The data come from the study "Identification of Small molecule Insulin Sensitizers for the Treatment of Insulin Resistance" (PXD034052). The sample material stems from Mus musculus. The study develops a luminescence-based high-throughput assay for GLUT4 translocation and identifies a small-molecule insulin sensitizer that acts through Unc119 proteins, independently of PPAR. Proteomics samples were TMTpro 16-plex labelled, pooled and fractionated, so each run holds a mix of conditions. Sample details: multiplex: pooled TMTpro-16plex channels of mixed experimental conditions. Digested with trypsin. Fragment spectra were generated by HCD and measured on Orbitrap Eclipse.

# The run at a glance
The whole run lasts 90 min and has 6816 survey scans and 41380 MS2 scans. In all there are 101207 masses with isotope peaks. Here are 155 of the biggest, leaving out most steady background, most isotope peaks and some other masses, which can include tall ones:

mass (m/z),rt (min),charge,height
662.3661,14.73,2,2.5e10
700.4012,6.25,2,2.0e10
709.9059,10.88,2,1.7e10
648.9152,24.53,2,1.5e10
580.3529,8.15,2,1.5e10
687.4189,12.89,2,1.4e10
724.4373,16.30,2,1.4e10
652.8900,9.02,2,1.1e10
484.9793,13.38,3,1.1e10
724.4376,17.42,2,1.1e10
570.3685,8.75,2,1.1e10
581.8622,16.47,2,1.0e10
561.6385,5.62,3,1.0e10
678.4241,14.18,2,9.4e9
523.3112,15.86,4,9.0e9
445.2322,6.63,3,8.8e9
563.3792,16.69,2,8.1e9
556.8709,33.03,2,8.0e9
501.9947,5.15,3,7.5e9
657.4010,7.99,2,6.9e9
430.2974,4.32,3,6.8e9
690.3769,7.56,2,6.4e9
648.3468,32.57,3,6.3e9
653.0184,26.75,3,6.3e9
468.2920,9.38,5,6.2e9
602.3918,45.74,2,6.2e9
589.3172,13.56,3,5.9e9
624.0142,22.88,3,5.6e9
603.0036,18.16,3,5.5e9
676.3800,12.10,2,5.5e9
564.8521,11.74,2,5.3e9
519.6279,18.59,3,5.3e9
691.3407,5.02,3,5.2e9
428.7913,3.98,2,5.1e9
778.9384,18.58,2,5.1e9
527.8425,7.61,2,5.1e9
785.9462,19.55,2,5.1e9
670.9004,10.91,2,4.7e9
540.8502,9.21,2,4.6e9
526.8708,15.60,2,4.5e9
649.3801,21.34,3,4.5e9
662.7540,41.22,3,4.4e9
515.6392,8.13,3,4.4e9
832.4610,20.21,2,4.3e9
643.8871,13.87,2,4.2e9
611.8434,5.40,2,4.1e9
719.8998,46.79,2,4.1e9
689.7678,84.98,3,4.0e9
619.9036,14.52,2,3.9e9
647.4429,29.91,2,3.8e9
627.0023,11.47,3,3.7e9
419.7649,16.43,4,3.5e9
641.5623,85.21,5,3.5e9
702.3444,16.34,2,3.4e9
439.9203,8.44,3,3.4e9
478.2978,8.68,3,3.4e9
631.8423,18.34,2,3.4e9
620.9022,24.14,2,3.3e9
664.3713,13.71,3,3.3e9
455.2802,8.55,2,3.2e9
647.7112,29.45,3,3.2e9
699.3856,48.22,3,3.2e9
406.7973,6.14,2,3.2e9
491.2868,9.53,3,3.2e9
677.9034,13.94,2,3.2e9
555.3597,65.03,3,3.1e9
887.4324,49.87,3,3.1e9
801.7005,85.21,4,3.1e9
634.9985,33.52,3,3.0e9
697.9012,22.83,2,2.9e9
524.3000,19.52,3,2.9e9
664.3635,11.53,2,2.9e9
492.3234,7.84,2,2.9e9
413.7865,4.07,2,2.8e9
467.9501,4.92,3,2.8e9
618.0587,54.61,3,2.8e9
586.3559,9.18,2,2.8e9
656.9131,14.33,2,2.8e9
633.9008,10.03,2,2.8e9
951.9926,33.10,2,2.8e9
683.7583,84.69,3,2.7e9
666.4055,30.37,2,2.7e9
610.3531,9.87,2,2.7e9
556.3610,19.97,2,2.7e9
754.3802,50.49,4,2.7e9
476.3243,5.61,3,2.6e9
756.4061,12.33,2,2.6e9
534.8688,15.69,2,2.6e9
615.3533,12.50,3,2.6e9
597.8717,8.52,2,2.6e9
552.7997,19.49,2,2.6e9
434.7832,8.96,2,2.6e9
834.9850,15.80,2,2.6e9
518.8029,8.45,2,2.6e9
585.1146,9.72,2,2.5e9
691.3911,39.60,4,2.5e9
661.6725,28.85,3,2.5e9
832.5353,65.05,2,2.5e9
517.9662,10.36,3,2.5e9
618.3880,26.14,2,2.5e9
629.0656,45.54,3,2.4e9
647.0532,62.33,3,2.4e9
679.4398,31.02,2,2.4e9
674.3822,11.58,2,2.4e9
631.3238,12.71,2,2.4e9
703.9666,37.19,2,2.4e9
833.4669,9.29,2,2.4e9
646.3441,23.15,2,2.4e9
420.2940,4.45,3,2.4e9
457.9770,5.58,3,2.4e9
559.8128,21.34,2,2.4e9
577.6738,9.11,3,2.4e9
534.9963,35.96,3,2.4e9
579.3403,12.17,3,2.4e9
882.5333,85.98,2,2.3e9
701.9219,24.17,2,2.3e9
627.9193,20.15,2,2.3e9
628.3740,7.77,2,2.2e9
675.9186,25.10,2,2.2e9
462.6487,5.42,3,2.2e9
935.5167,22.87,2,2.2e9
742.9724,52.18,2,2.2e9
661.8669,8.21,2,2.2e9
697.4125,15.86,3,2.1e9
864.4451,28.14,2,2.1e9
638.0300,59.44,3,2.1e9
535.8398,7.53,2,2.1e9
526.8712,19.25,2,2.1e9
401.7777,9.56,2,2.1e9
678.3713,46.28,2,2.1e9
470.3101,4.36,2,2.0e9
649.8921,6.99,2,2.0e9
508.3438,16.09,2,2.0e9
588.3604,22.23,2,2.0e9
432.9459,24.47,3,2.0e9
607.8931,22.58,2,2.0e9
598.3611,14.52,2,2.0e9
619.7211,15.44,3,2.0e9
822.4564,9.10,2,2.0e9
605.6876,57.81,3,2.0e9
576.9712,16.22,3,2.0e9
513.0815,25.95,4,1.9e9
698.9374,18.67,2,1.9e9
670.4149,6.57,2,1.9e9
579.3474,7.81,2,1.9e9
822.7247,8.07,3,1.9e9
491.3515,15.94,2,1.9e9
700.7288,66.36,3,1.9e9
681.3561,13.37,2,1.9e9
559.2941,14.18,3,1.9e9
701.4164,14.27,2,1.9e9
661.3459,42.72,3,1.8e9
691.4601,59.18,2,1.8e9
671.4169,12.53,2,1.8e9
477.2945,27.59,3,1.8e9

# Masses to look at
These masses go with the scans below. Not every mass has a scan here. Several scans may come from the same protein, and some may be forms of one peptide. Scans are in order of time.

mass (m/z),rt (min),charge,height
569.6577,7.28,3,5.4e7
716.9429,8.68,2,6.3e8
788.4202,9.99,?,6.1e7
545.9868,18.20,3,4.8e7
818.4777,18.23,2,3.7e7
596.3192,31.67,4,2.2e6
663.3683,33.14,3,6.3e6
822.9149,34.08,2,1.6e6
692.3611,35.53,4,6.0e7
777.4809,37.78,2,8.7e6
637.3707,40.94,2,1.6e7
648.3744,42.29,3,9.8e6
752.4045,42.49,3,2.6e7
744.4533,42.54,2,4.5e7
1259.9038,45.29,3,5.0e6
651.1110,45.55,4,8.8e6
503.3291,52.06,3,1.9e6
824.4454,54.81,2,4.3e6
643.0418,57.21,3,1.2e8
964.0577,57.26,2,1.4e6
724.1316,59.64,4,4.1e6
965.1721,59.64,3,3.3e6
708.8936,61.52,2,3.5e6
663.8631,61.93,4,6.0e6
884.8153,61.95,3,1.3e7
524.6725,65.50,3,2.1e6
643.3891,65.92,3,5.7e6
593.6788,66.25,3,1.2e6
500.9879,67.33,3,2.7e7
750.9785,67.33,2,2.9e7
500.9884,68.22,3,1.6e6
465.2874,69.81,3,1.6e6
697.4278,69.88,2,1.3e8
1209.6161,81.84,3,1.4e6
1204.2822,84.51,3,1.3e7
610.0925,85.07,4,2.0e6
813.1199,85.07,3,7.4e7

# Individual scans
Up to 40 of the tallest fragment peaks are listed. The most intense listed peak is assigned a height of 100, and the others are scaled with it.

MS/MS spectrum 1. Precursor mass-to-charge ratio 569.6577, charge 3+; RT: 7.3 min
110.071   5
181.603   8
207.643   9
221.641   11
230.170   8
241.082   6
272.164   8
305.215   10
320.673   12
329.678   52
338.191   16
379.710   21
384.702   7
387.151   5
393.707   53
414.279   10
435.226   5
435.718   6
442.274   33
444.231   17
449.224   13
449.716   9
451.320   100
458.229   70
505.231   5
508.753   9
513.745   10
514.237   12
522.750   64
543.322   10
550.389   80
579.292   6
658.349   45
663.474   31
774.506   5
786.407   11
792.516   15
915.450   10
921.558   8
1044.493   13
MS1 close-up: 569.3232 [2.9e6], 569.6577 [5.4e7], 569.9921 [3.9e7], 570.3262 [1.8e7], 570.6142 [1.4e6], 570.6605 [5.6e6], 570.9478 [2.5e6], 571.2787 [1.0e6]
Interpreted peaks: 451.320 y1+, 550.389 y2+, 663.474 y3+, 792.516 y4+, 921.558 y5+, 442.274 b1+, 221.641 b1++, 543.322 b2+, 272.164 b2++, 658.349 b3+, 329.678 b3++, 786.407 b4+, 393.707 b4++, 915.450 b5+, 458.229 b5++, 1044.493 b6+, 522.750 b6++, 579.292 b7++, 774.506 y4-H2O+, 320.673 b3-H2O++, 384.702 b4-H2O++, 449.224 b5-H2O++, 449.716 b5-NH3++, 513.745 b6-H2O++, 514.237 b6-NH3++, 414.279 a1+, 387.151 int(QEE), 110.071 Imm-H, 305.215 cleaved tag
Hits:
#1 [TMTpro]-HTDQEELVK[TMTpro] (confidence 99%)

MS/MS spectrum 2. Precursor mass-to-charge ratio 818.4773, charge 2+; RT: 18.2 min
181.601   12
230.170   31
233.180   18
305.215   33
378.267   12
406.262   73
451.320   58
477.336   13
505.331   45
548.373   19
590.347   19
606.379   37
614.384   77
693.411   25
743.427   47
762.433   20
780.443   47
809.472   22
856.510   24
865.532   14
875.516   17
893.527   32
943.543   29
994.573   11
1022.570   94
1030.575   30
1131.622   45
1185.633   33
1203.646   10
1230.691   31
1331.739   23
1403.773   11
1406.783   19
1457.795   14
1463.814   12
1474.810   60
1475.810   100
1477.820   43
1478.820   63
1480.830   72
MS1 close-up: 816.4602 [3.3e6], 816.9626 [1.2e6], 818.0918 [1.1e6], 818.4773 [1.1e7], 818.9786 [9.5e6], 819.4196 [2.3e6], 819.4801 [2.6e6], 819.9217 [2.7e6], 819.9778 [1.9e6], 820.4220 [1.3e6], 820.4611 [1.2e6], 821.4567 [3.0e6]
Interpreted peaks: 451.320 y1+, 614.384 y2+, 743.427 y3+, 856.510 y4+, 943.543 y5+, 1030.575 y6+, 1131.622 y7+, 1230.691 y8+, 406.262 b1+, 505.331 b2+, 606.379 b3+, 693.411 b4+, 780.443 b5+, 893.527 b6+, 1022.570 b7+, 1185.633 b8+, 762.433 b5-H2O+, 875.516 b6-H2O+, 378.267 a1+, 477.336 a2+, 865.532 a6+, 994.573 a7+, 809.472 precursor-H2O++, 305.215 cleaved tag
Hits:
#1 [TMTpro]-TVTSSLEYK[TMTpro] (confidence 99%)

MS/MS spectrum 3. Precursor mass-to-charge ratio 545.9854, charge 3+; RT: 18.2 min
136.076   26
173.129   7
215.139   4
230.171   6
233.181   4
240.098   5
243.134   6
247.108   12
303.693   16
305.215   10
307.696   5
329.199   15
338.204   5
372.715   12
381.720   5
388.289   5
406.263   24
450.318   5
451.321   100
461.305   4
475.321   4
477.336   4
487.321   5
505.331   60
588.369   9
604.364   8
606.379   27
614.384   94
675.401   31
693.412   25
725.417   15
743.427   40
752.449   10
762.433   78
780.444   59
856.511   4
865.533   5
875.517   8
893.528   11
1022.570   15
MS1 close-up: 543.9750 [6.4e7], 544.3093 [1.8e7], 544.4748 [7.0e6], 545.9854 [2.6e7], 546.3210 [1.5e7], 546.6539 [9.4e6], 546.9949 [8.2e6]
Same neutral mass as scan 2, in a different charge state and at about the same time. Recurring here: scan 2's b4+, b5+, b6+, b7+, y1+, y2+, y3+ and y4+.
Interpreted peaks: 451.321 y1+, 614.384 y2+, 307.696 y2++, 743.427 y3+, 856.511 y4+, 406.263 b1+, 505.331 b2+, 606.379 b3+, 693.412 b4+, 780.444 b5+, 893.528 b6+, 1022.570 b7+, 725.417 y3-H2O+, 487.321 b2-H2O+, 588.369 b3-H2O+, 675.401 b4-H2O+, 762.433 b5-H2O+, 875.517 b6-H2O+, 477.336 a2+, 752.449 a5+, 865.533 a6+, 215.139 int(LE-CO), 243.134 int(LE), 136.076 Imm-Y, 305.215 cleaved tag
Hits:
#1 [TMTpro]-TVTSSLEYK[TMTpro] (confidence 99%)

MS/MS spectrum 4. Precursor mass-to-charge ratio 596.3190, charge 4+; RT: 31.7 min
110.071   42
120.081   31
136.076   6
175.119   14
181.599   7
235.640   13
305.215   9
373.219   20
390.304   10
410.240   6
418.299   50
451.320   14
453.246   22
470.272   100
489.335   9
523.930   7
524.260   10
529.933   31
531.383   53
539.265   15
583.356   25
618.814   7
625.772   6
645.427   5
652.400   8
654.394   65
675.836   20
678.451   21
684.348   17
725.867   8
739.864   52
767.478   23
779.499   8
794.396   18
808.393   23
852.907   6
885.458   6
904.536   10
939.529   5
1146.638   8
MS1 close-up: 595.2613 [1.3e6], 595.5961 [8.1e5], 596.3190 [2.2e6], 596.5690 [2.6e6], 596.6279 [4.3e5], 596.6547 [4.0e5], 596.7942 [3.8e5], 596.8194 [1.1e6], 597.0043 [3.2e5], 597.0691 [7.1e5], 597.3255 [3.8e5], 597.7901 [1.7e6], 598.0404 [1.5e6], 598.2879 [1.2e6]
Interpreted peaks: 175.119 y1+, 373.219 y3+, 470.272 y4+, 235.640 y4++, 583.356 y5+, 654.394 y6+, 767.478 y7+, 904.536 y8+, 1146.638 y10+, 852.907 y14++, 418.299 b1+, 531.383 b2+, 678.451 b3+, 779.499 b4+, 939.529 b5+, 618.814 b7++, 675.836 b8++, 739.864 b9++, 808.393 b10++, 539.265 b10+++, 453.246 y4-NH3+, 390.304 a1+, 110.071 Imm-H, 120.081 Imm-F, 305.215 cleaved tag
Hits:
#1 [TMTpro]-ILFTC[Carbamidomethyl]C[Carbamidomethyl]HNQHLALPPTR (confidence 99%)

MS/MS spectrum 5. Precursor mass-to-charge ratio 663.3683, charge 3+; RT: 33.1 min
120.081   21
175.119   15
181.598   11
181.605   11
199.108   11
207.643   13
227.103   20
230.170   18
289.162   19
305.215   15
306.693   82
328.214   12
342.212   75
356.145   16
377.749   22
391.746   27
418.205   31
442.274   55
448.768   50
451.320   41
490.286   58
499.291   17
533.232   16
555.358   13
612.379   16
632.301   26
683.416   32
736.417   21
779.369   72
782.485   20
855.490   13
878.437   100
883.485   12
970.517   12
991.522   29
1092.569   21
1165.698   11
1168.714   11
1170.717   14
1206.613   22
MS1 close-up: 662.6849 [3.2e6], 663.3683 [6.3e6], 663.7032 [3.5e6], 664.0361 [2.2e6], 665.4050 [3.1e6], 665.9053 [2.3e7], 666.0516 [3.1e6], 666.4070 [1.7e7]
Interpreted peaks: 175.119 y1+, 289.162 y2+, 418.205 y3+, 533.232 y4+, 632.301 y5+, 779.369 y6+, 878.437 y7+, 991.522 y8+, 1092.569 y9+, 1206.613 y10+, 442.274 b1+, 555.358 b2+, 612.379 b3+, 306.693 b3++, 683.416 b4+, 342.212 b4++, 782.485 b5+, 391.746 b5++, 448.768 b6++, 499.291 b7++, 490.286 b7-H2O++, 120.081 Imm-F, 305.215 cleaved tag
Hits:
#1 [TMTpro]-HLGAVNTIVFVDENR (confidence 99%)

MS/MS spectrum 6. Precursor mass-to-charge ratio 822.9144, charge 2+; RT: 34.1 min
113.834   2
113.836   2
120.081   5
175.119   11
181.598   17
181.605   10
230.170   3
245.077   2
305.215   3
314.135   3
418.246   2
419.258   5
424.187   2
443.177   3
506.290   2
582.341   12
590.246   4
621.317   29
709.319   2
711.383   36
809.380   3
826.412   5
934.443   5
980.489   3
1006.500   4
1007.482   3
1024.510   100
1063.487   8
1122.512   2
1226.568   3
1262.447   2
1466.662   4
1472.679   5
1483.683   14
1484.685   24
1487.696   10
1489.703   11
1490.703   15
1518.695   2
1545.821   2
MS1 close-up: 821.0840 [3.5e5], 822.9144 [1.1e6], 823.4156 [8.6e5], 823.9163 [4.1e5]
Interpreted peaks: 175.119 y1+, 582.341 y4+, 711.383 y5+, 826.412 y6+, 1024.510 y8+, 1226.568 y10+, 419.258 b1+, 506.290 b2+, 621.317 b3+, 934.443 b6+, 1063.487 b7+, 418.246 y3-NH3+, 809.380 y6-NH3+, 1006.500 y8-H2O+, 1007.482 y8-NH3+, 1122.512 y9-NH3+, 245.077 int(DE), 314.135 int(DPT), 424.187 int(EFF), 443.177 int(PTDE), 590.246 int(PTDEF), 120.081 Imm-F, 305.215 cleaved tag
Hits:
#1 [TMTpro]-NSDPTDEFFLR (confidence 99%)

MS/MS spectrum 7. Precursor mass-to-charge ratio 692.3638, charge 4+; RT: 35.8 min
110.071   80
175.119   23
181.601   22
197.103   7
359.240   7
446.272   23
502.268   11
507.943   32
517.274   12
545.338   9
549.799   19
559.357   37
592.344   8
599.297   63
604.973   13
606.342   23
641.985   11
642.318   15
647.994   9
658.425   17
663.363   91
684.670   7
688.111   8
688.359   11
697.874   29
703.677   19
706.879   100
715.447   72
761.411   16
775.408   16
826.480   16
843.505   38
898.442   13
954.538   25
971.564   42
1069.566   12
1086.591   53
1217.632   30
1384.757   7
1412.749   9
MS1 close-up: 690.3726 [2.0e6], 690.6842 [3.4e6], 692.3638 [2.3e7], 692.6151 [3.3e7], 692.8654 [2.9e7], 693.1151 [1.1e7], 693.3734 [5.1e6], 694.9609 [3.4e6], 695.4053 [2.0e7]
Interpreted peaks: 175.119 y1+, 359.240 y3+, 446.272 y4+, 559.357 y5+, 658.425 y6+, 715.447 y7+, 843.505 y8+, 971.564 y9+, 1086.591 y10+, 1217.632 y11+, 549.799 b6++, 606.342 b7++, 663.363 b8++, 1412.749 b9+, 706.879 b9++, 775.408 b10++, 517.274 b10+++, 898.442 b12++, 599.297 b12+++, 641.985 b13+++, 684.670 b14+++, 703.677 b15+++, 826.480 y8-NH3+, 954.538 y9-NH3+, 1069.566 y10-NH3+, 545.338 b2-NH3+, 697.874 b9-H2O++, 1384.757 a9+, 688.111 precursor-NH3++++, 110.071 Imm-H, 642.318 b13+++ 13C, 688.359 precursor-NH3++++ 13C
Hits:
#1 [TMTpro]-TRPEFYLNSHMDQQGVISAIR (confidence 99%)

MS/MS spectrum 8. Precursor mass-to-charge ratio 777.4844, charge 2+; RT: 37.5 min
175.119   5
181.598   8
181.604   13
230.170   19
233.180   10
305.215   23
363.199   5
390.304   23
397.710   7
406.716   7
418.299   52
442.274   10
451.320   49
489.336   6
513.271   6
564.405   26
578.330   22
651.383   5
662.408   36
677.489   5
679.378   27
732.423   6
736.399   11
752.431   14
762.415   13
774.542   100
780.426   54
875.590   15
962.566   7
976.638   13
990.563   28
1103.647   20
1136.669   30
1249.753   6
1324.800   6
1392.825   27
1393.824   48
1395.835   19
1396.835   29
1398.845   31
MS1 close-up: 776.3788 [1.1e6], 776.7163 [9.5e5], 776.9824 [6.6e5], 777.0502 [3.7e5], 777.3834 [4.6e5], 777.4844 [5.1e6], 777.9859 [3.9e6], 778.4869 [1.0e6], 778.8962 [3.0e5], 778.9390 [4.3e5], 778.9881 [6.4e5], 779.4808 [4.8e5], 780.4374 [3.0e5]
Interpreted peaks: 451.320 y1+, 564.405 y2+, 677.489 y3+, 774.542 y4+, 875.590 y5+, 976.638 y6+, 1136.669 y7+, 418.299 b1+, 578.330 b2+, 679.378 b3+, 780.426 b4+, 990.563 b6+, 1103.647 b7+, 762.415 b4-H2O+, 390.304 a1+, 651.383 a3+, 752.431 a4+, 962.566 a6+, 305.215 cleaved tag
Hits:
#1 [TMTpro]-IC[Carbamidomethyl]TTPLLK[TMTpro] (confidence 99%)

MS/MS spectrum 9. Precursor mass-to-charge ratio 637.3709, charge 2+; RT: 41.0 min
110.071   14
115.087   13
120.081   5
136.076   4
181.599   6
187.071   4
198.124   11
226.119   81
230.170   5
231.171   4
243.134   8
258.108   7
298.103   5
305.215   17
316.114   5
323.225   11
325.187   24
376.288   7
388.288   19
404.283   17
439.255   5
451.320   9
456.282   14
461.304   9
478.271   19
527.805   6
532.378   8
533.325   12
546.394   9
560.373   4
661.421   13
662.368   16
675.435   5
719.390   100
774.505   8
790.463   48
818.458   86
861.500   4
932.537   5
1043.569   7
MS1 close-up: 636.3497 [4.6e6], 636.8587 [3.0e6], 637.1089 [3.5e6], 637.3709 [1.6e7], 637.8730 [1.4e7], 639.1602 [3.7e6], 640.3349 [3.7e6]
Interpreted peaks: 231.171 y2+, 456.282 y4+, 404.283 b1+, 533.325 b2+, 662.368 b3+, 719.390 b4+, 818.458 b5+, 1043.569 b7+, 439.255 y4-NH3+, 376.288 a1+, 790.463 a5+, 187.071 int(EG), 198.124 int(PQ-CO), 226.119 int(PQ), 298.103 int(EEG-H2O), 316.114 int(EEG), 325.187 int(VPQ), 305.215 cleaved tag
Hits:
#1 [TMTpro]-VEEGVPQVL (confidence 99%)

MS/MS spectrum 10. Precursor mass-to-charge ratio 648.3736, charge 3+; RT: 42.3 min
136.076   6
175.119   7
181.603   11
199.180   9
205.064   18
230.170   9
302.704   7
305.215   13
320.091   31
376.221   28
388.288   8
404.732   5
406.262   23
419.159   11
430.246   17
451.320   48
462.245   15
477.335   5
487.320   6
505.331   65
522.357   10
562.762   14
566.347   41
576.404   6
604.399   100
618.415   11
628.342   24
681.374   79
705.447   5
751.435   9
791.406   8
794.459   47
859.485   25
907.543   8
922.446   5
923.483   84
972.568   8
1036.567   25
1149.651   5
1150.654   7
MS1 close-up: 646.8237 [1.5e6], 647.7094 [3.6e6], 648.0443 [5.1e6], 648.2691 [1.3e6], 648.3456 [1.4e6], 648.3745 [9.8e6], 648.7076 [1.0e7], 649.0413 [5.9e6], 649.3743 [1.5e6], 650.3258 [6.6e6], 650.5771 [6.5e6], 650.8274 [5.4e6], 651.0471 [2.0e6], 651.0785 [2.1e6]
Interpreted peaks: 451.320 y1+, 566.347 y2+, 681.374 y3+, 794.459 y4+, 907.543 y5+, 406.262 b1+, 505.331 b2+, 604.399 b3+, 751.435 b4+, 923.483 b6+, 1036.567 b7+, 1149.651 b8+, 487.320 b2-H2O+, 859.485 b6-CH4SO+, 972.568 b7-CH4SO+, 477.335 a2+, 576.404 a3+, 205.064 int(M[Oxidation]G), 320.091 int(M[Oxidation]GD), 419.159 int(VM[Oxidation]GD), 305.215 cleaved tag, 1150.654 b8+ 13C
Hits:
#1 [TMTpro]-TVVM[Oxidation]GDLLIDDK[TMTpro] (confidence 99%)

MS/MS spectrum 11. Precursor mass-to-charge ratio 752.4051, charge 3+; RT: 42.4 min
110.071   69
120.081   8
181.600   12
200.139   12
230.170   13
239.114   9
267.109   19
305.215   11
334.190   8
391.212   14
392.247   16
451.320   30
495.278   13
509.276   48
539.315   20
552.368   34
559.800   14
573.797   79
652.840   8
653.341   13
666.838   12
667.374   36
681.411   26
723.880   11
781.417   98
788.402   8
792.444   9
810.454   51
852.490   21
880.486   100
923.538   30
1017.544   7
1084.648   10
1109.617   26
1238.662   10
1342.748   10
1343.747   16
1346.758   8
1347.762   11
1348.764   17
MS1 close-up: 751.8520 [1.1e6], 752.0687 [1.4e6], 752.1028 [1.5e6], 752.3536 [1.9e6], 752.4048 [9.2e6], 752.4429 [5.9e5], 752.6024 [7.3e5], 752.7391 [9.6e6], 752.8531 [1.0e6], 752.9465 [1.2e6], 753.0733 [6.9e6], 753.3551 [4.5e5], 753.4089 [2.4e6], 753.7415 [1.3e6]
Interpreted peaks: 451.320 y1+, 552.368 y2+, 681.411 y3+, 810.454 y4+, 923.538 y5+, 1109.617 y6+, 1238.662 y7+, 392.247 b1+, 539.315 b2+, 667.374 b3+, 781.417 b4+, 880.486 b5+, 1017.544 b6+, 509.276 b6++, 573.797 b7++, 666.838 b8++, 792.444 y4-H2O+, 852.490 a5+, 239.114 int(HE-CO), 267.109 int(HE), 110.071 Imm-H, 120.081 Imm-F, 305.215 cleaved tag
Hits:
#1 [TMTpro]-SFQNVHEWLEETK[TMTpro] (confidence 99%)

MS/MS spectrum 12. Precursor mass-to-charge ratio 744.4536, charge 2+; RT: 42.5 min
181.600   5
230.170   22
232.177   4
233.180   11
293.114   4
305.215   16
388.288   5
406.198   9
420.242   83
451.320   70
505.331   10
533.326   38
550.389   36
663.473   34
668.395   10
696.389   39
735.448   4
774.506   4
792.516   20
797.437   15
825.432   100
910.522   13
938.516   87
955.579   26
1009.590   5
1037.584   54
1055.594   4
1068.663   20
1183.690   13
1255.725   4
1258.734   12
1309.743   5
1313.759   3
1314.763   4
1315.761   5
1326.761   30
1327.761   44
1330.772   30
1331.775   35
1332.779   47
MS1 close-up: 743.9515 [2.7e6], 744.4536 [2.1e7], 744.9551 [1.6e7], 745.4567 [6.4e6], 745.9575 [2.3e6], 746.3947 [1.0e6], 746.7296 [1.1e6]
Interpreted peaks: 451.320 y1+, 550.389 y2+, 663.473 y3+, 792.516 y4+, 955.579 y5+, 1068.663 y6+, 420.242 b1+, 533.326 b2+, 696.389 b3+, 825.432 b4+, 938.516 b5+, 1037.584 b6+, 774.506 y4-H2O+, 505.331 a2+, 668.395 a3+, 797.437 a4+, 910.522 a5+, 1009.590 a6+, 735.448 precursor-H2O++, 293.114 int(YE), 406.198 int(IYE), 305.215 cleaved tag
Hits:
#1 [TMTpro]-DIYELVK[TMTpro] (confidence 90%)

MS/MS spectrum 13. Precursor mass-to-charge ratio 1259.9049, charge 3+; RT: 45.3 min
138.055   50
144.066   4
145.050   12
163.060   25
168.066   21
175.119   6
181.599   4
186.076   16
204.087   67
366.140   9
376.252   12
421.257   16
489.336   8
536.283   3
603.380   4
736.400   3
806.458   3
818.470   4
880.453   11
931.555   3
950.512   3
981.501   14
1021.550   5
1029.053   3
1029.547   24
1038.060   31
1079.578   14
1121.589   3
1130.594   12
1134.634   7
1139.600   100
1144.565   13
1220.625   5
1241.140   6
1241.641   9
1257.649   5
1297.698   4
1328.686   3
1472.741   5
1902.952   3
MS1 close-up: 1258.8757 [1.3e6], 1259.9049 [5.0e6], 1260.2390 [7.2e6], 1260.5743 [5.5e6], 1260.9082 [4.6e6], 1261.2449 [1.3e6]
Interpreted peaks: 175.119 y1+, 421.257 y3+, 536.283 y4+, 736.400 y6+, 880.453 y8+, 981.501 y9+, 1144.565 y10+, 1257.649 y11+, 1328.686 y12+, 1472.741 y14+, 376.252 b1+, 489.336 b2+, 603.380 b3+, 818.470 b6+, 931.555 b7+, 138.055 HexNAc fragment, 144.066 HexNAc fragment, 168.066 HexNAc-2H2O, 186.076 HexNAc-H2O, 204.087 HexNAc, 366.140 HexHexNAc, 1038.060 Y0++, 1139.600 Y1++, 1241.140 Y2++, 1241.641 Y2++ 13C
Hits:
#1 [TMTpro]-ALN[Glycan:HexNAc2Hex8]GSALYTGSSLDFVR (confidence 90%)

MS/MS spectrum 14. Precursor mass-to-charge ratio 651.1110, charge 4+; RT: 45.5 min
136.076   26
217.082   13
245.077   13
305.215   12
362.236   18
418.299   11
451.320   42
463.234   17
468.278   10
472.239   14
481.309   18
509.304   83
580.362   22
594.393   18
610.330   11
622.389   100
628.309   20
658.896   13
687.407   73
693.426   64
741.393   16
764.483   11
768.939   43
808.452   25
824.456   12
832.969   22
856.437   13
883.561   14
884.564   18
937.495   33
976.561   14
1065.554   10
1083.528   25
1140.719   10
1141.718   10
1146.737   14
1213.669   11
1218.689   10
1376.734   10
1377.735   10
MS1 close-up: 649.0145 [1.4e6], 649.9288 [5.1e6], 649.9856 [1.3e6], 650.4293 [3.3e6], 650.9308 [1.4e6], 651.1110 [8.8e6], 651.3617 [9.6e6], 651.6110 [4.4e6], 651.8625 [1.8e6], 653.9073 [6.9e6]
Interpreted peaks: 451.320 y1+, 580.362 y2+, 764.483 y4+, 976.561 y6+, 658.896 y9++, 687.407 y10++, 768.939 y11++, 832.969 y12++, 362.236 b1+, 509.304 b2+, 622.389 b3+, 693.426 b4+, 808.452 b5+, 937.495 b6+, 1065.554 b7+, 824.456 y12-NH3++, 481.309 a2+, 594.393 a3+, 217.082 int(N[Deamidated]E-CO), 245.077 int(N[Deamidated]E), 136.076 Imm-Y, 305.215 cleaved tag
Hits:
#1 [TMTpro]-GFLAN[Deamidated]EQYGALRPDLAEK[TMTpro] (confidence 99%)

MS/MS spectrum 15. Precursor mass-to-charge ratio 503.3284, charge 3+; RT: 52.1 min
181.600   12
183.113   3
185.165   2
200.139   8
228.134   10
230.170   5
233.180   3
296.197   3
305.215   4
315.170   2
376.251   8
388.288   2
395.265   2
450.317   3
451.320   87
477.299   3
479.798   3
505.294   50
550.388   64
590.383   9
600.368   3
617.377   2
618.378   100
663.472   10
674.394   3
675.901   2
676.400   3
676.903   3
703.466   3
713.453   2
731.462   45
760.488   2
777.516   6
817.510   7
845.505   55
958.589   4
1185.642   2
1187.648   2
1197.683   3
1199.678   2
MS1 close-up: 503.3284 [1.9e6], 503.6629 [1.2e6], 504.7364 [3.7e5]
Interpreted peaks: 451.320 y1+, 550.388 y2+, 663.472 y3+, 777.516 y4+, 376.251 b1+, 505.294 b2+, 618.378 b3+, 731.462 b4+, 845.505 b5+, 958.589 b6+, 760.488 y4-NH3+, 600.368 b3-H2O+, 713.453 b4-H2O+, 477.299 a2+, 590.383 a3+, 703.466 a4+, 817.510 a5+, 200.139 int(LN-CO), 228.134 int(LN), 305.215 cleaved tag
Hits:
#1 [TMTpro]-AEILNLVK[TMTpro] (confidence 99%)

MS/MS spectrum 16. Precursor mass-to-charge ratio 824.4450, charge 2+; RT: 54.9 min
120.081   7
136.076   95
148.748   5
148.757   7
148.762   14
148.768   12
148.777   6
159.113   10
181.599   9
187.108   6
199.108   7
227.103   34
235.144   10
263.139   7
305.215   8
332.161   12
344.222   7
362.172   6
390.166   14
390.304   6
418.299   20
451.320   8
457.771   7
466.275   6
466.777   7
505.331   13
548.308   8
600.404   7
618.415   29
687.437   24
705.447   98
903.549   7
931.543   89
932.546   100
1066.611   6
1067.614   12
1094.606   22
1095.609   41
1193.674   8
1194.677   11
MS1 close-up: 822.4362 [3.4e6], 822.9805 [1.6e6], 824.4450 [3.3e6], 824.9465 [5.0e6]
Interpreted peaks: 418.299 b1+, 505.331 b2+, 618.415 b3+, 705.447 b4+, 931.543 b6+, 1094.606 b7+, 1193.674 b8+, 187.108 y2-H2O+, 600.404 b3-H2O+, 687.437 b4-H2O+, 390.304 a1+, 903.549 a6+, 1066.611 a7+, 199.108 int(PE-CO), 227.103 int(PE), 235.144 int(YV-CO), 263.139 int(YV), 390.166 int(PEY), 136.076 Imm-Y, 305.215 cleaved tag, 932.546 b6+ 13C, 1194.677 b8+ 13C
Hits:
#1 [TMTpro]-ISLSPEYVYSVS (confidence 99%)

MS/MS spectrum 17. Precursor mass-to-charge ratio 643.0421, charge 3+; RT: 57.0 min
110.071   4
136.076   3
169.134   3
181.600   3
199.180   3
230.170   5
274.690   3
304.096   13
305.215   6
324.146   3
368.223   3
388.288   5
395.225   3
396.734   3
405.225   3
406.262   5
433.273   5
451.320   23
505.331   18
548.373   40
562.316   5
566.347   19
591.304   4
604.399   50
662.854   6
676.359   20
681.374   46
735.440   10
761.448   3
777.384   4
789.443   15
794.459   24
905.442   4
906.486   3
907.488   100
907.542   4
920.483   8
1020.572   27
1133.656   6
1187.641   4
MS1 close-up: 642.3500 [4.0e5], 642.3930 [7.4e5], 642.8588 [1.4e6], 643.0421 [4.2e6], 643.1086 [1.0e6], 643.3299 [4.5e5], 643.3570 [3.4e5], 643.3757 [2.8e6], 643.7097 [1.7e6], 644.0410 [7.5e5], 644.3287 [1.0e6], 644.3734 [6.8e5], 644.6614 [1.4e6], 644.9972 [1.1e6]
Compared with scan 10, this peptide measures about 15.99 Da lighter. Shared peaks include that scan's b1+, b2+, b3+, y1+, y2+, y3+, y4+ and y5+. Shifted by that mass: scan 10's b4+ to 735.440, b6+ to 907.488, b7+ to 1020.572, b8+ to 1133.656.
Interpreted peaks: 451.320 y1+, 566.347 y2+, 681.374 y3+, 794.459 y4+, 907.542 y5+, 406.262 b1+, 505.331 b2+, 604.399 b3+, 735.440 b4+, 907.488 b6+, 1020.572 b7+, 1133.656 b8+, 304.096 int(MGD), 305.215 cleaved tag
Hits:
#1 [TMTpro]-TVVMGDLLIDDK[TMTpro] (confidence 99%)

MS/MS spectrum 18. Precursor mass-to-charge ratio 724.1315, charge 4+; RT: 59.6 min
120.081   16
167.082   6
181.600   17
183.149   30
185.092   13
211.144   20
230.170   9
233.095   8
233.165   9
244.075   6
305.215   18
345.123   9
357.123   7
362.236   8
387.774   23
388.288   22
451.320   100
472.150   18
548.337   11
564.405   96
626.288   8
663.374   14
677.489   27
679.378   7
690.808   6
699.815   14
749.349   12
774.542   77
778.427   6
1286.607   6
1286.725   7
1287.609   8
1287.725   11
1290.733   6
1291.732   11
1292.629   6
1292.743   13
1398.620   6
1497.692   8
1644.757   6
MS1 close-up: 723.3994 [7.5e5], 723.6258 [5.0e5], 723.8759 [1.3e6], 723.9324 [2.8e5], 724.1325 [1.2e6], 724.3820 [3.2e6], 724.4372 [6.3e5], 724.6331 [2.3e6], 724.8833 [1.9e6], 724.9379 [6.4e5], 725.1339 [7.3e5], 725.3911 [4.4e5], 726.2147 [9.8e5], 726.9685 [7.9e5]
Compared with scan 8, this peptide measures about 1339.54 Da heavier. The peaks in common include scan 8's y1+, y2+, y3+ and y4+.
Interpreted peaks: 451.320 y1+, 564.405 y2+, 677.489 y3+, 774.542 y4+, 387.774 y4++, 1398.620 b9+, 699.815 b9++, 1497.692 b10+, 749.349 b10++, 1644.757 b11+, 357.123 b3-H2O+, 472.150 b4-H2O+, 626.288 b8-H2O++, 690.808 b9-H2O++, 233.095 a2+, 183.149 int(PL-CO), 211.144 int(PL), 548.337 int(K[TMTpro]D), 679.378 int(DMK[TMTpro]), 778.427 int(K[TMTpro]DTE), 120.081 Imm-F, 305.215 cleaved tag
Hits:
#1 EMNDMK[TMTpro]DTEVFIC[Carbamidomethyl]TTPLLK[TMTpro] (confidence 90%)

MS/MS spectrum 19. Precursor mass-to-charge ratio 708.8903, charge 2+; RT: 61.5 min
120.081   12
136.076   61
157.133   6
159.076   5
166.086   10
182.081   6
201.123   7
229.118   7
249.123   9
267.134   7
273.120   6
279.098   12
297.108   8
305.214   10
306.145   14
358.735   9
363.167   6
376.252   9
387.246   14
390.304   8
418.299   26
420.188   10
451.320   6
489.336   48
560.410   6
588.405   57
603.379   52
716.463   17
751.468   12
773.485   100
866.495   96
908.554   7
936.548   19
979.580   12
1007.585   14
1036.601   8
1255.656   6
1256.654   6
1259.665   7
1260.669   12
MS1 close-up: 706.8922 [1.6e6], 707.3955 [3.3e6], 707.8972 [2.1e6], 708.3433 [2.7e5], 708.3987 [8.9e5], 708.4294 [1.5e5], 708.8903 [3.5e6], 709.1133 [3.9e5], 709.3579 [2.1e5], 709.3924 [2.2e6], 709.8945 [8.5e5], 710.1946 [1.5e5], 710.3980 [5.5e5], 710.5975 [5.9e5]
Interpreted peaks: 182.081 y1+, 297.108 y2+, 376.252 b1+, 489.336 b2+, 603.379 b3+, 716.463 b4+, 773.485 b5+, 936.548 b6+, 1007.585 b7+, 279.098 y2-H2O+, 908.554 a6+, 201.123 int(LD-CO), 229.118 int(LD), 136.076 Imm-Y, 305.214 cleaved tag
Hits:
#1 [TMTpro]-ALNLGYALDY (confidence 99%)

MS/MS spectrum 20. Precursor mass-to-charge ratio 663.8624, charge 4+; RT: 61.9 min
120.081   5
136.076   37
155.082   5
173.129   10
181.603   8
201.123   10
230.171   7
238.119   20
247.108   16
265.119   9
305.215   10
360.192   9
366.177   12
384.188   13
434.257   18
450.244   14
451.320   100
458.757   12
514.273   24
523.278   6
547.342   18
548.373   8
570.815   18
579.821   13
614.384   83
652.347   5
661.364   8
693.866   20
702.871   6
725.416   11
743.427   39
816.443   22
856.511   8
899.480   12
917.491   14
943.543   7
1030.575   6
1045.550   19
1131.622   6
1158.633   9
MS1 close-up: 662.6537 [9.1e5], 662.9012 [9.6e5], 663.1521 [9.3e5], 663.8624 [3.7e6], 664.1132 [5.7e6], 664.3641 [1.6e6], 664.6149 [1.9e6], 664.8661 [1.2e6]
Relative to scan 2, this peptide measures about 1016.48 Da heavier. The peaks in common include that scan's y1+, y2+, y3+, y4+, y5+, y6+ and y7+.
Interpreted peaks: 451.320 y1+, 614.384 y2+, 743.427 y3+, 856.511 y4+, 943.543 y5+, 1030.575 y6+, 1131.622 y7+, 434.257 b1+, 547.342 b2+, 816.443 b5+, 917.491 b6+, 1045.550 b7+, 1158.633 b8+, 725.416 y3-H2O+, 899.480 b6-H2O+, 155.082 int(PG), 173.129 int(TV-CO), 201.123 int(TV), 247.108 int(YT-H2O), 265.119 int(YT), 384.188 int(PGTQ), 136.076 Imm-Y, 305.215 cleaved tag
Hits:
#1 [TMTpro]-EIDPGTQLYTVTSSLEYK[TMTpro] (confidence 99%)

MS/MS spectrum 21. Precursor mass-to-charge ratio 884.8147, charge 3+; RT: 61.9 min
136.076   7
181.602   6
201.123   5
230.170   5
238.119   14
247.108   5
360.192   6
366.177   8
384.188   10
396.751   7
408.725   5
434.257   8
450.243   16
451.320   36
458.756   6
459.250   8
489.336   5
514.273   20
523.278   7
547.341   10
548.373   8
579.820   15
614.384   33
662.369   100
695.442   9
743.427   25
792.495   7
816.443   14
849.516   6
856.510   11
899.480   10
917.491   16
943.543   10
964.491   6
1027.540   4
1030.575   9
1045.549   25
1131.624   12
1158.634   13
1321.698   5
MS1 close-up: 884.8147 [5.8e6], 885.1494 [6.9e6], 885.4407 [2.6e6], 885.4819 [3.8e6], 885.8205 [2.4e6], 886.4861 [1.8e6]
The same neutral mass as scan 20, at another charge and at about the same time. The peaks in common include that scan's b8+, y1+, y2+, y3+, y4+, y5+, y6+ and y7+.
Interpreted peaks: 451.320 y1+, 614.384 y2+, 743.427 y3+, 856.510 y4+, 943.543 y5+, 1030.575 y6+, 1131.624 y7+, 434.257 b1+, 547.341 b2+, 662.369 b3+, 816.443 b5+, 917.491 b6+, 1045.549 b7+, 1158.634 b8+, 1321.698 b9+, 899.480 b6-H2O+, 1027.540 b7-H2O+, 201.123 int(TV), 384.188 int(PGTQ), 136.076 Imm-Y
Hits:
#1 [TMTpro]-EIDPGTQLYTVTSSLEYK[TMTpro] (confidence 99%)
Likely interfering peptide: [TMTpro]-LATGSDDNC[Carbamidomethyl]AAFFEGPPFK[TMTpro] (3+), giving 489.336 b2+, 695.442 y3+, 792.495 y4+, 849.516 y5+, 964.491 b7+

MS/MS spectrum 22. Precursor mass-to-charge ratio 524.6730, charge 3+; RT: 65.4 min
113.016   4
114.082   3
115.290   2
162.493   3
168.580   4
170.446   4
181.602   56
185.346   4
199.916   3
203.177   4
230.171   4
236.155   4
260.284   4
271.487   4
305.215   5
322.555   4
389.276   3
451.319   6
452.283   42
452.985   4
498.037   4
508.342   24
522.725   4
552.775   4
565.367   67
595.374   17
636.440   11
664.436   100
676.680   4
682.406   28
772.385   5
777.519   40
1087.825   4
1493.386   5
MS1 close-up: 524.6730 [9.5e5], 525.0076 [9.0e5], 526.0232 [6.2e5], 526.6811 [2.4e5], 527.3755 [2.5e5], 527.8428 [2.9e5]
Interpreted peaks: 451.319 y1+, 508.342 y2+, 595.374 y3+, 682.406 y4+, 452.283 b1+, 565.367 b2+, 664.436 b3+, 777.519 b4+, 636.440 a3+, 305.215 cleaved tag
Hits:
#1 [TMTpro]-FLVLISSGK[TMTpro] (confidence 99%)

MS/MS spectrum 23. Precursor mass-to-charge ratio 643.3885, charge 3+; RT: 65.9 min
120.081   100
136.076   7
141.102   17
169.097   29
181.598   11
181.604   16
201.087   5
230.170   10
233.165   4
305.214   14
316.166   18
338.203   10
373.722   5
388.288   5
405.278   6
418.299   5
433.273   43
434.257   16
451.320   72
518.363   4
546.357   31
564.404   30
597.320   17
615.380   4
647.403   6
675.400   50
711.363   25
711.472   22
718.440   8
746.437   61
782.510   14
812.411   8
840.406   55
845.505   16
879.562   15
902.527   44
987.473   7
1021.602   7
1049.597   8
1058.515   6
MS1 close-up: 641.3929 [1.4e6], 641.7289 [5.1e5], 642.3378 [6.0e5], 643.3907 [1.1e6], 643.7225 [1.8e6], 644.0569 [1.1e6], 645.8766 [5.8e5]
Interpreted peaks: 451.320 y1+, 564.404 y2+, 711.472 y3+, 782.510 y4+, 879.562 y5+, 433.273 b1+, 546.357 b2+, 675.400 b3+, 746.437 b4+, 845.505 b5+, 902.527 b6+, 1049.597 b7+, 405.278 a1+, 518.363 a2+, 647.403 a3+, 718.440 a4+, 1021.602 a7+, 141.102 int(PA-CO), 169.097 int(PA), 201.087 int(EA), 316.166 int(FPA), 120.081 Imm-F, 305.214 cleaved tag
Hits:
#1 [TMTpro]-QIEAVGFPAFIK[TMTpro] (confidence 99%)

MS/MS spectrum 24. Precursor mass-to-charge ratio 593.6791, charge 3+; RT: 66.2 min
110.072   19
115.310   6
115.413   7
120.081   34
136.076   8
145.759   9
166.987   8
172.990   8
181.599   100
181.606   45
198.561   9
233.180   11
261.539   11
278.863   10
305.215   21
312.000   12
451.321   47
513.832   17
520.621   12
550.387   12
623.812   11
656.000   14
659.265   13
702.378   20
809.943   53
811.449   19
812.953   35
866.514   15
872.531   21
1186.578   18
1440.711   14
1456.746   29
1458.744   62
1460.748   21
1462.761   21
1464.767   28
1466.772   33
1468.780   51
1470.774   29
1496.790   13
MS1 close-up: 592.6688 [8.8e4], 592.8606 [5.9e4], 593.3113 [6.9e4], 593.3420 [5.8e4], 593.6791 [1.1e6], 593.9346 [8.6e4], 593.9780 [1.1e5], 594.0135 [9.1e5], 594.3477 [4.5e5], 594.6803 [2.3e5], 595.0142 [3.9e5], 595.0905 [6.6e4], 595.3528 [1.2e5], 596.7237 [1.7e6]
Interpreted peaks: none made
Hits: no peptide assigned

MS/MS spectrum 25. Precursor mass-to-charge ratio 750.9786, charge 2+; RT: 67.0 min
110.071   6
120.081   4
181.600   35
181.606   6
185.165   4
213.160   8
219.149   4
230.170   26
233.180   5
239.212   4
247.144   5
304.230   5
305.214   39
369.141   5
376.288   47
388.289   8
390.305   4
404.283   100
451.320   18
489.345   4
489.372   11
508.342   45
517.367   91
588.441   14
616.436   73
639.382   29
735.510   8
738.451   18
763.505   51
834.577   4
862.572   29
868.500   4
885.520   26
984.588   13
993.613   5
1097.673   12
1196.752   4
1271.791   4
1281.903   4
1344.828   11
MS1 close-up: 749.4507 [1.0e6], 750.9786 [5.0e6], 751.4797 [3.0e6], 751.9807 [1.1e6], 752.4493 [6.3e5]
Interpreted peaks: 451.320 y1+, 508.342 y2+, 639.382 y3+, 738.451 y4+, 885.520 y5+, 984.588 y6+, 1097.673 y7+, 404.283 b1+, 517.367 b2+, 616.436 b3+, 763.505 b4+, 862.572 b5+, 993.613 b6+, 868.500 y5-NH3+, 376.288 a1+, 489.372 a2+, 588.441 a3+, 735.510 a4+, 834.577 a5+, 185.165 int(LV-CO), 213.160 int(LV), 219.149 int(VF-CO), 247.144 int(VF), 120.081 Imm-F, 305.214 cleaved tag
Hits:
#1 [TMTpro]-VLVFVMGK[TMTpro] (confidence 99%)

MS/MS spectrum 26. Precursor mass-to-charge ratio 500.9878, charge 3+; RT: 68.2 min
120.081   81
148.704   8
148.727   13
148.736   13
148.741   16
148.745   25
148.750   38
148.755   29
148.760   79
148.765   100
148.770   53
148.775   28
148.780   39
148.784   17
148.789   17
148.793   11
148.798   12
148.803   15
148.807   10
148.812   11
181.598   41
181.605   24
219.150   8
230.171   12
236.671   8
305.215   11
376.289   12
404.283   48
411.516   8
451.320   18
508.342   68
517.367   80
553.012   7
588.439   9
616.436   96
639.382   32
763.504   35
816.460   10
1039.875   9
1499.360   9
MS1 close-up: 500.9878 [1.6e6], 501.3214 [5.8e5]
The same neutral mass as scan 25, in a different charge state. Recurring here: scan 25's b1+, b2+, b3+, b4+, y1+, y2+ and y3+.
Interpreted peaks: 451.320 y1+, 508.342 y2+, 639.382 y3+, 404.283 b1+, 517.367 b2+, 616.436 b3+, 763.504 b4+, 376.289 a1+, 588.439 a3+, 120.081 Imm-F, 305.215 cleaved tag
Hits:
#1 [TMTpro]-VLVFVMGK[TMTpro] (confidence 99%)

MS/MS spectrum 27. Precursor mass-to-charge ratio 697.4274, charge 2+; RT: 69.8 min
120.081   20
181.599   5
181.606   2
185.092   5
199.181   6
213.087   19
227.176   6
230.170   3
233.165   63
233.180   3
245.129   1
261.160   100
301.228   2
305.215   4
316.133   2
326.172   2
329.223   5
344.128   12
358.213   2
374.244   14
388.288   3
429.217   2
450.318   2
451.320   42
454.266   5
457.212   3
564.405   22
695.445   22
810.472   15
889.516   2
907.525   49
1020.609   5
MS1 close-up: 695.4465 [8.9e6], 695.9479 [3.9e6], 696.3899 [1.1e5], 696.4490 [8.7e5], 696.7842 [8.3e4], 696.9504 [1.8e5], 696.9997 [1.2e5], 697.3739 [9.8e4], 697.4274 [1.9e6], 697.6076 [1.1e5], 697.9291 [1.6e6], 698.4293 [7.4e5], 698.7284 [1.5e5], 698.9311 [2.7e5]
Interpreted peaks: 451.320 y1+, 564.405 y2+, 695.445 y3+, 810.472 y4+, 907.525 y5+, 454.266 y5++, 1020.609 y6+, 261.160 b2+, 374.244 b3+, 889.516 y5-H2O+, 233.165 a2+, 185.092 int(PD-CO), 199.181 int(LI-CO), 213.087 int(PD), 227.176 int(LI), 326.172 int(LPD), 344.128 int(PDM), 457.212 int(LPDM), 120.081 Imm-F, 305.215 cleaved tag
Hits:
#1 FLILPDMLK[TMTpro] (confidence 99%)

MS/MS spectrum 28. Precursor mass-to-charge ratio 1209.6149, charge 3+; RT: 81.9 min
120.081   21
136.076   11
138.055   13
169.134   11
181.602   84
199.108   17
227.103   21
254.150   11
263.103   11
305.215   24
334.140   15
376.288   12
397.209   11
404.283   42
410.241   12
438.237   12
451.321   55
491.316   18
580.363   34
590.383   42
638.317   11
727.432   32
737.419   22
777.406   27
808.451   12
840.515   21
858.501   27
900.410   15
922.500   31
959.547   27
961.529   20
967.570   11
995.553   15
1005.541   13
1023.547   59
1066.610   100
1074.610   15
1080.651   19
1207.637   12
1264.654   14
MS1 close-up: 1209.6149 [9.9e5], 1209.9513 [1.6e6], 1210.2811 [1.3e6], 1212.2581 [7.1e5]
Interpreted peaks: 451.321 y1+, 580.363 y2+, 727.432 y3+, 840.515 y4+, 1066.610 y6+, 404.283 b1+, 491.316 b2+, 590.383 b3+, 737.419 b4+, 808.451 b5+, 922.500 b6+, 1023.547 b7+, 1207.637 b9+, 1264.654 b10+, 858.501 b6-CH4SO+, 959.547 b7-CH4SO+, 1005.541 b7-H2O+, 376.288 a1+, 995.553 a7+, 199.108 int(TP), 227.103 int(PE), 254.150 int(GPV), 263.103 int(FD), 334.140 int(AFD), 397.209 int(PVEA), 438.237 int(PSGPV), 120.081 Imm-F, 136.076 Imm-Y, 305.215 cleaved tag
Hits:
#1 [TMTpro]-VSVM[Oxidation]ANTPSGPVEAFDFAEYQPELFEK[TMTpro] (confidence 99%)

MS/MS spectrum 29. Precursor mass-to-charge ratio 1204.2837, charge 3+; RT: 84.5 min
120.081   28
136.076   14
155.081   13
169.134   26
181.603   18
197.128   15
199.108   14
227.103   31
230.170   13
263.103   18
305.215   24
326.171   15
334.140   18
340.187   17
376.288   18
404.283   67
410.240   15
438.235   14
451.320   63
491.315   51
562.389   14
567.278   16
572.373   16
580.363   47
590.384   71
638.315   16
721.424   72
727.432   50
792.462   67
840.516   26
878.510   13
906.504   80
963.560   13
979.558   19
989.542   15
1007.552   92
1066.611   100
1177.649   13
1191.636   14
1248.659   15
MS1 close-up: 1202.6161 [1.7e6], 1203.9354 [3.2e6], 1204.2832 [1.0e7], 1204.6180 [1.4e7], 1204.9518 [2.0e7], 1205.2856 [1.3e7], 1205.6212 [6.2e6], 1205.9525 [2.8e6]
Relative to scan 28, this peptide measures about 15.99 Da lighter. The peaks in common include scan 28's b1+, b2+, b3+, y1+, y2+, y3+, y4+ and y6+. Moved by the same mass: that scan's b4+ to 721.424, b5+ to 792.462, b6+ to 906.504, b7+ to 1007.552, b9+ to 1191.636.
Interpreted peaks: 451.320 y1+, 580.363 y2+, 727.432 y3+, 840.516 y4+, 1066.611 y6+, 404.283 b1+, 491.315 b2+, 590.384 b3+, 721.424 b4+, 792.462 b5+, 906.504 b6+, 1007.552 b7+, 1191.636 b9+, 1248.659 b10+, 1177.649 y7-NH3+, 572.373 b3-H2O+, 989.542 b7-H2O+, 376.288 a1+, 562.389 a3+, 878.510 a6+, 979.558 a7+, 155.081 int(GP), 169.134 int(PV-CO), 197.128 int(PV), 199.108 int(TP), 227.103 int(PE), 263.103 int(FD), 326.171 int(PVE), 334.140 int(AFD), 340.187 int(PEL), 438.235 int(PSGPV), 567.278 int(PSGPVE), 120.081 Imm-F, 136.076 Imm-Y, 305.215 cleaved tag
Hits:
#1 [TMTpro]-VSVMANTPSGPVEAFDFAEYQPELFEK[TMTpro] (confidence 99%)

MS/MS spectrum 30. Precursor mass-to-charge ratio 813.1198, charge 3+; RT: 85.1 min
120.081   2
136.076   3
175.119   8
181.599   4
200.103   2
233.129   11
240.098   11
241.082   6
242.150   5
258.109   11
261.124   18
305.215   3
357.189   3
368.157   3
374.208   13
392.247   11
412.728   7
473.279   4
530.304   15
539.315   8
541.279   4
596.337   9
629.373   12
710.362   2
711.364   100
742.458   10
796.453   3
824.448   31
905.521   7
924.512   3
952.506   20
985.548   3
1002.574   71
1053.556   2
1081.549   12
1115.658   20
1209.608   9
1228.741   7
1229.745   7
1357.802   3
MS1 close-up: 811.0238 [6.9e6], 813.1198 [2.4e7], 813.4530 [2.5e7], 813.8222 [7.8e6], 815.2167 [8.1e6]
Interpreted peaks: 175.119 y1+, 473.279 y4+, 530.304 y5+, 629.373 y6+, 742.458 y7+, 905.521 y8+, 1002.574 y9+, 1115.658 y10+, 1228.741 y11+, 392.247 b1+, 539.315 b2+, 596.337 b3+, 711.364 b4+, 824.448 b5+, 952.506 b6+, 1081.549 b7+, 1209.608 b8+, 357.189 y3-NH3+, 985.548 y9-NH3+, 796.453 a5+, 924.512 a6+, 1053.556 a7+, 200.103 int(AQ), 233.129 int(PY-CO), 240.098 int(QE-H2O), 242.150 int(LQ), 258.109 int(QE), 261.124 int(PY), 374.208 int(LPY), 120.081 Imm-F, 136.076 Imm-Y, 305.215 cleaved tag, 1229.745 y11+ 13C
Hits:
#1 [TMTpro]-SFGDLQEQILPYLVGVAQR (confidence 99%)

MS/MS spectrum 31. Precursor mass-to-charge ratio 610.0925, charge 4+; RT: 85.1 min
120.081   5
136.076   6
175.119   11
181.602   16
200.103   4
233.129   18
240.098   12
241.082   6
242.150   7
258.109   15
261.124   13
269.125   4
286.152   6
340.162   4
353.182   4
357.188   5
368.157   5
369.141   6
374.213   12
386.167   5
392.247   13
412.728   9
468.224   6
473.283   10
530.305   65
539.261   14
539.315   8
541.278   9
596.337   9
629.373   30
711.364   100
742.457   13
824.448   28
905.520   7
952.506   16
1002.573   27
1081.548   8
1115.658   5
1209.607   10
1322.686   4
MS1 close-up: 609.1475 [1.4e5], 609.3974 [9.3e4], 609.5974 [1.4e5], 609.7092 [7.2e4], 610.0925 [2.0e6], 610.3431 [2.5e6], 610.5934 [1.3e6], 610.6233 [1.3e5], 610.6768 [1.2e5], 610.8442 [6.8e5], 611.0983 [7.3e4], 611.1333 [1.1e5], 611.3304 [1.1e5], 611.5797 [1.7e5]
The same neutral mass as scan 30, in a different charge state and at about the same time. Recurring here: scan 30's y1+, y4+, y5+, y6+, y7+, y8+, y9+ and y10+.
Interpreted peaks: 175.119 y1+, 374.213 y3+, 473.283 y4+, 530.305 y5+, 629.373 y6+, 742.457 y7+, 905.520 y8+, 1002.573 y9+, 1115.658 y10+, 392.247 b1+, 539.315 b2+, 596.337 b3+, 711.364 b4+, 824.448 b5+, 952.506 b6+, 1081.548 b7+, 1209.607 b8+, 1322.686 b9+, 286.152 y2-NH3+, 357.188 y3-NH3+, 200.103 int(AQ), 233.129 int(PY-CO), 240.098 int(QE-H2O), 242.150 int(LQ), 258.109 int(QE), 261.124 int(PY), 368.157 int(QEQ-H2O), 386.167 int(QEQ), 120.081 Imm-F, 136.076 Imm-Y
Hits:
#1 [TMTpro]-SFGDLQEQILPYLVGVAQR (confidence 99%)

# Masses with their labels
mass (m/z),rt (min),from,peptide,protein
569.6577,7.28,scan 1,[TMTpro]-HTDQEELVK[TMTpro],Col6a3
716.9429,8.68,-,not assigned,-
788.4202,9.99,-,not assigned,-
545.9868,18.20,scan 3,[TMTpro]-TVTSSLEYK[TMTpro],Alcam
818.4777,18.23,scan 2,[TMTpro]-TVTSSLEYK[TMTpro],Alcam
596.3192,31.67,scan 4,[TMTpro]-ILFTC[Carbamidomethyl]C[Carbamidomethyl]HNQHLALPPTR,Nt5c
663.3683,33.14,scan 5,[TMTpro]-HLGAVNTIVFVDENR,Cdc40
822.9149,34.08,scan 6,[TMTpro]-NSDPTDEFFLR,Col6a3
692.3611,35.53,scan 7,[TMTpro]-TRPEFYLNSHMDQQGVISAIR,Col6a3
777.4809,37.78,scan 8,[TMTpro]-IC[Carbamidomethyl]TTPLLK[TMTpro],Nt5c
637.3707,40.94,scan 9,[TMTpro]-VEEGVPQVL,Col6a3
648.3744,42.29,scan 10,[TMTpro]-TVVM[Oxidation]GDLLIDDK[TMTpro],Nt5c
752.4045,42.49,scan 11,[TMTpro]-SFQNVHEWLEETK[TMTpro],Rab39b
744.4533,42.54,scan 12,[TMTpro]-DIYELVK[TMTpro],Rab39b
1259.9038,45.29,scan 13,[TMTpro]-ALN[Glycan:HexNAc2Hex8]GSALYTGSSLDFVR,Col6a3
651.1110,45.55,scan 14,[TMTpro]-GFLAN[Deamidated]EQYGALRPDLAEK[TMTpro],Nt5c
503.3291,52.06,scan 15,[TMTpro]-AEILNLVK[TMTpro],Col6a3
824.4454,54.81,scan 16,[TMTpro]-ISLSPEYVYSVS,Col6a3
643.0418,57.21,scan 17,[TMTpro]-TVVMGDLLIDDK[TMTpro],Nt5c
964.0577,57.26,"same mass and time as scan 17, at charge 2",[TMTpro]-TVVMGDLLIDDK[TMTpro],Nt5c
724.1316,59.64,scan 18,EMNDMK[TMTpro]DTEVFIC[Carbamidomethyl]TTPLLK[TMTpro],Nt5c
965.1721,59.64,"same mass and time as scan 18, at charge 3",EMNDMK[TMTpro]DTEVFIC[Carbamidomethyl]TTPLLK[TMTpro],Nt5c
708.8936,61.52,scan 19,[TMTpro]-ALNLGYALDY,Col6a3
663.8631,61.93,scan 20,[TMTpro]-EIDPGTQLYTVTSSLEYK[TMTpro],Alcam
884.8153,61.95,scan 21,[TMTpro]-EIDPGTQLYTVTSSLEYK[TMTpro],Alcam
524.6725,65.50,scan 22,[TMTpro]-FLVLISSGK[TMTpro],Col6a3
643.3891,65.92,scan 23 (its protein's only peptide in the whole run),[TMTpro]-QIEAVGFPAFIK[TMTpro],Atp7a (rests on one peptide)
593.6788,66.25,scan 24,not assigned,-
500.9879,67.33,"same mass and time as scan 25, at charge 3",[TMTpro]-VLVFVMGK[TMTpro],Pfn2
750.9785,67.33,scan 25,[TMTpro]-VLVFVMGK[TMTpro],Pfn2
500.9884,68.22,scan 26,[TMTpro]-VLVFVMGK[TMTpro],Pfn2
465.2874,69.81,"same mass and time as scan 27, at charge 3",FLILPDMLK[TMTpro],Snrpd3
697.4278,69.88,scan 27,FLILPDMLK[TMTpro],Snrpd3
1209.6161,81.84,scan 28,[TMTpro]-VSVM[Oxidation]ANTPSGPVEAFDFAEYQPELFEK[TMTpro],Col6a3
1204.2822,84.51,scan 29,[TMTpro]-VSVMANTPSGPVEAFDFAEYQPELFEK[TMTpro],Col6a3
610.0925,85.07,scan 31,[TMTpro]-SFGDLQEQILPYLVGVAQR,Col6a3
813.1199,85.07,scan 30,[TMTpro]-SFGDLQEQILPYLVGVAQR,Col6a3

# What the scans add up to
- Scans 1, 6, 7, 9, 13, 15, 16, 19, 22, 28, 29, 30 and 31: 11 peptides of Collagen alpha-3(VI) chain (Col6a3, E9PWQ3). These scans cover residues 341-349, 406-424, 516-532, 896-903, 912-921, 1073-1093, 1336-1344, 1369-1389, 1681-1691 and 1884-1910 of its 3284 residues.
- Scans 2, 3, 20 and 21: 2 peptides of CD166 antigen (Alcam, Q61490). These scans cover residues 191-208 of its 583 residues.
- Scans 4, 8, 10, 14, 17 and 18: 5 peptides of 5'(3')-deoxyribonucleotidase, cytosolic type (Nt5c, Q9JM14). These scans cover residues 45-62, 88-106, 137-148 and 163-179 of its 200 residues.
- Scans 11 and 12: 2 peptides of Ras-related protein Rab-39B (Rab39b, Q8BHC1). These scans cover residues 96-108 and 170-176 of its 213 residues.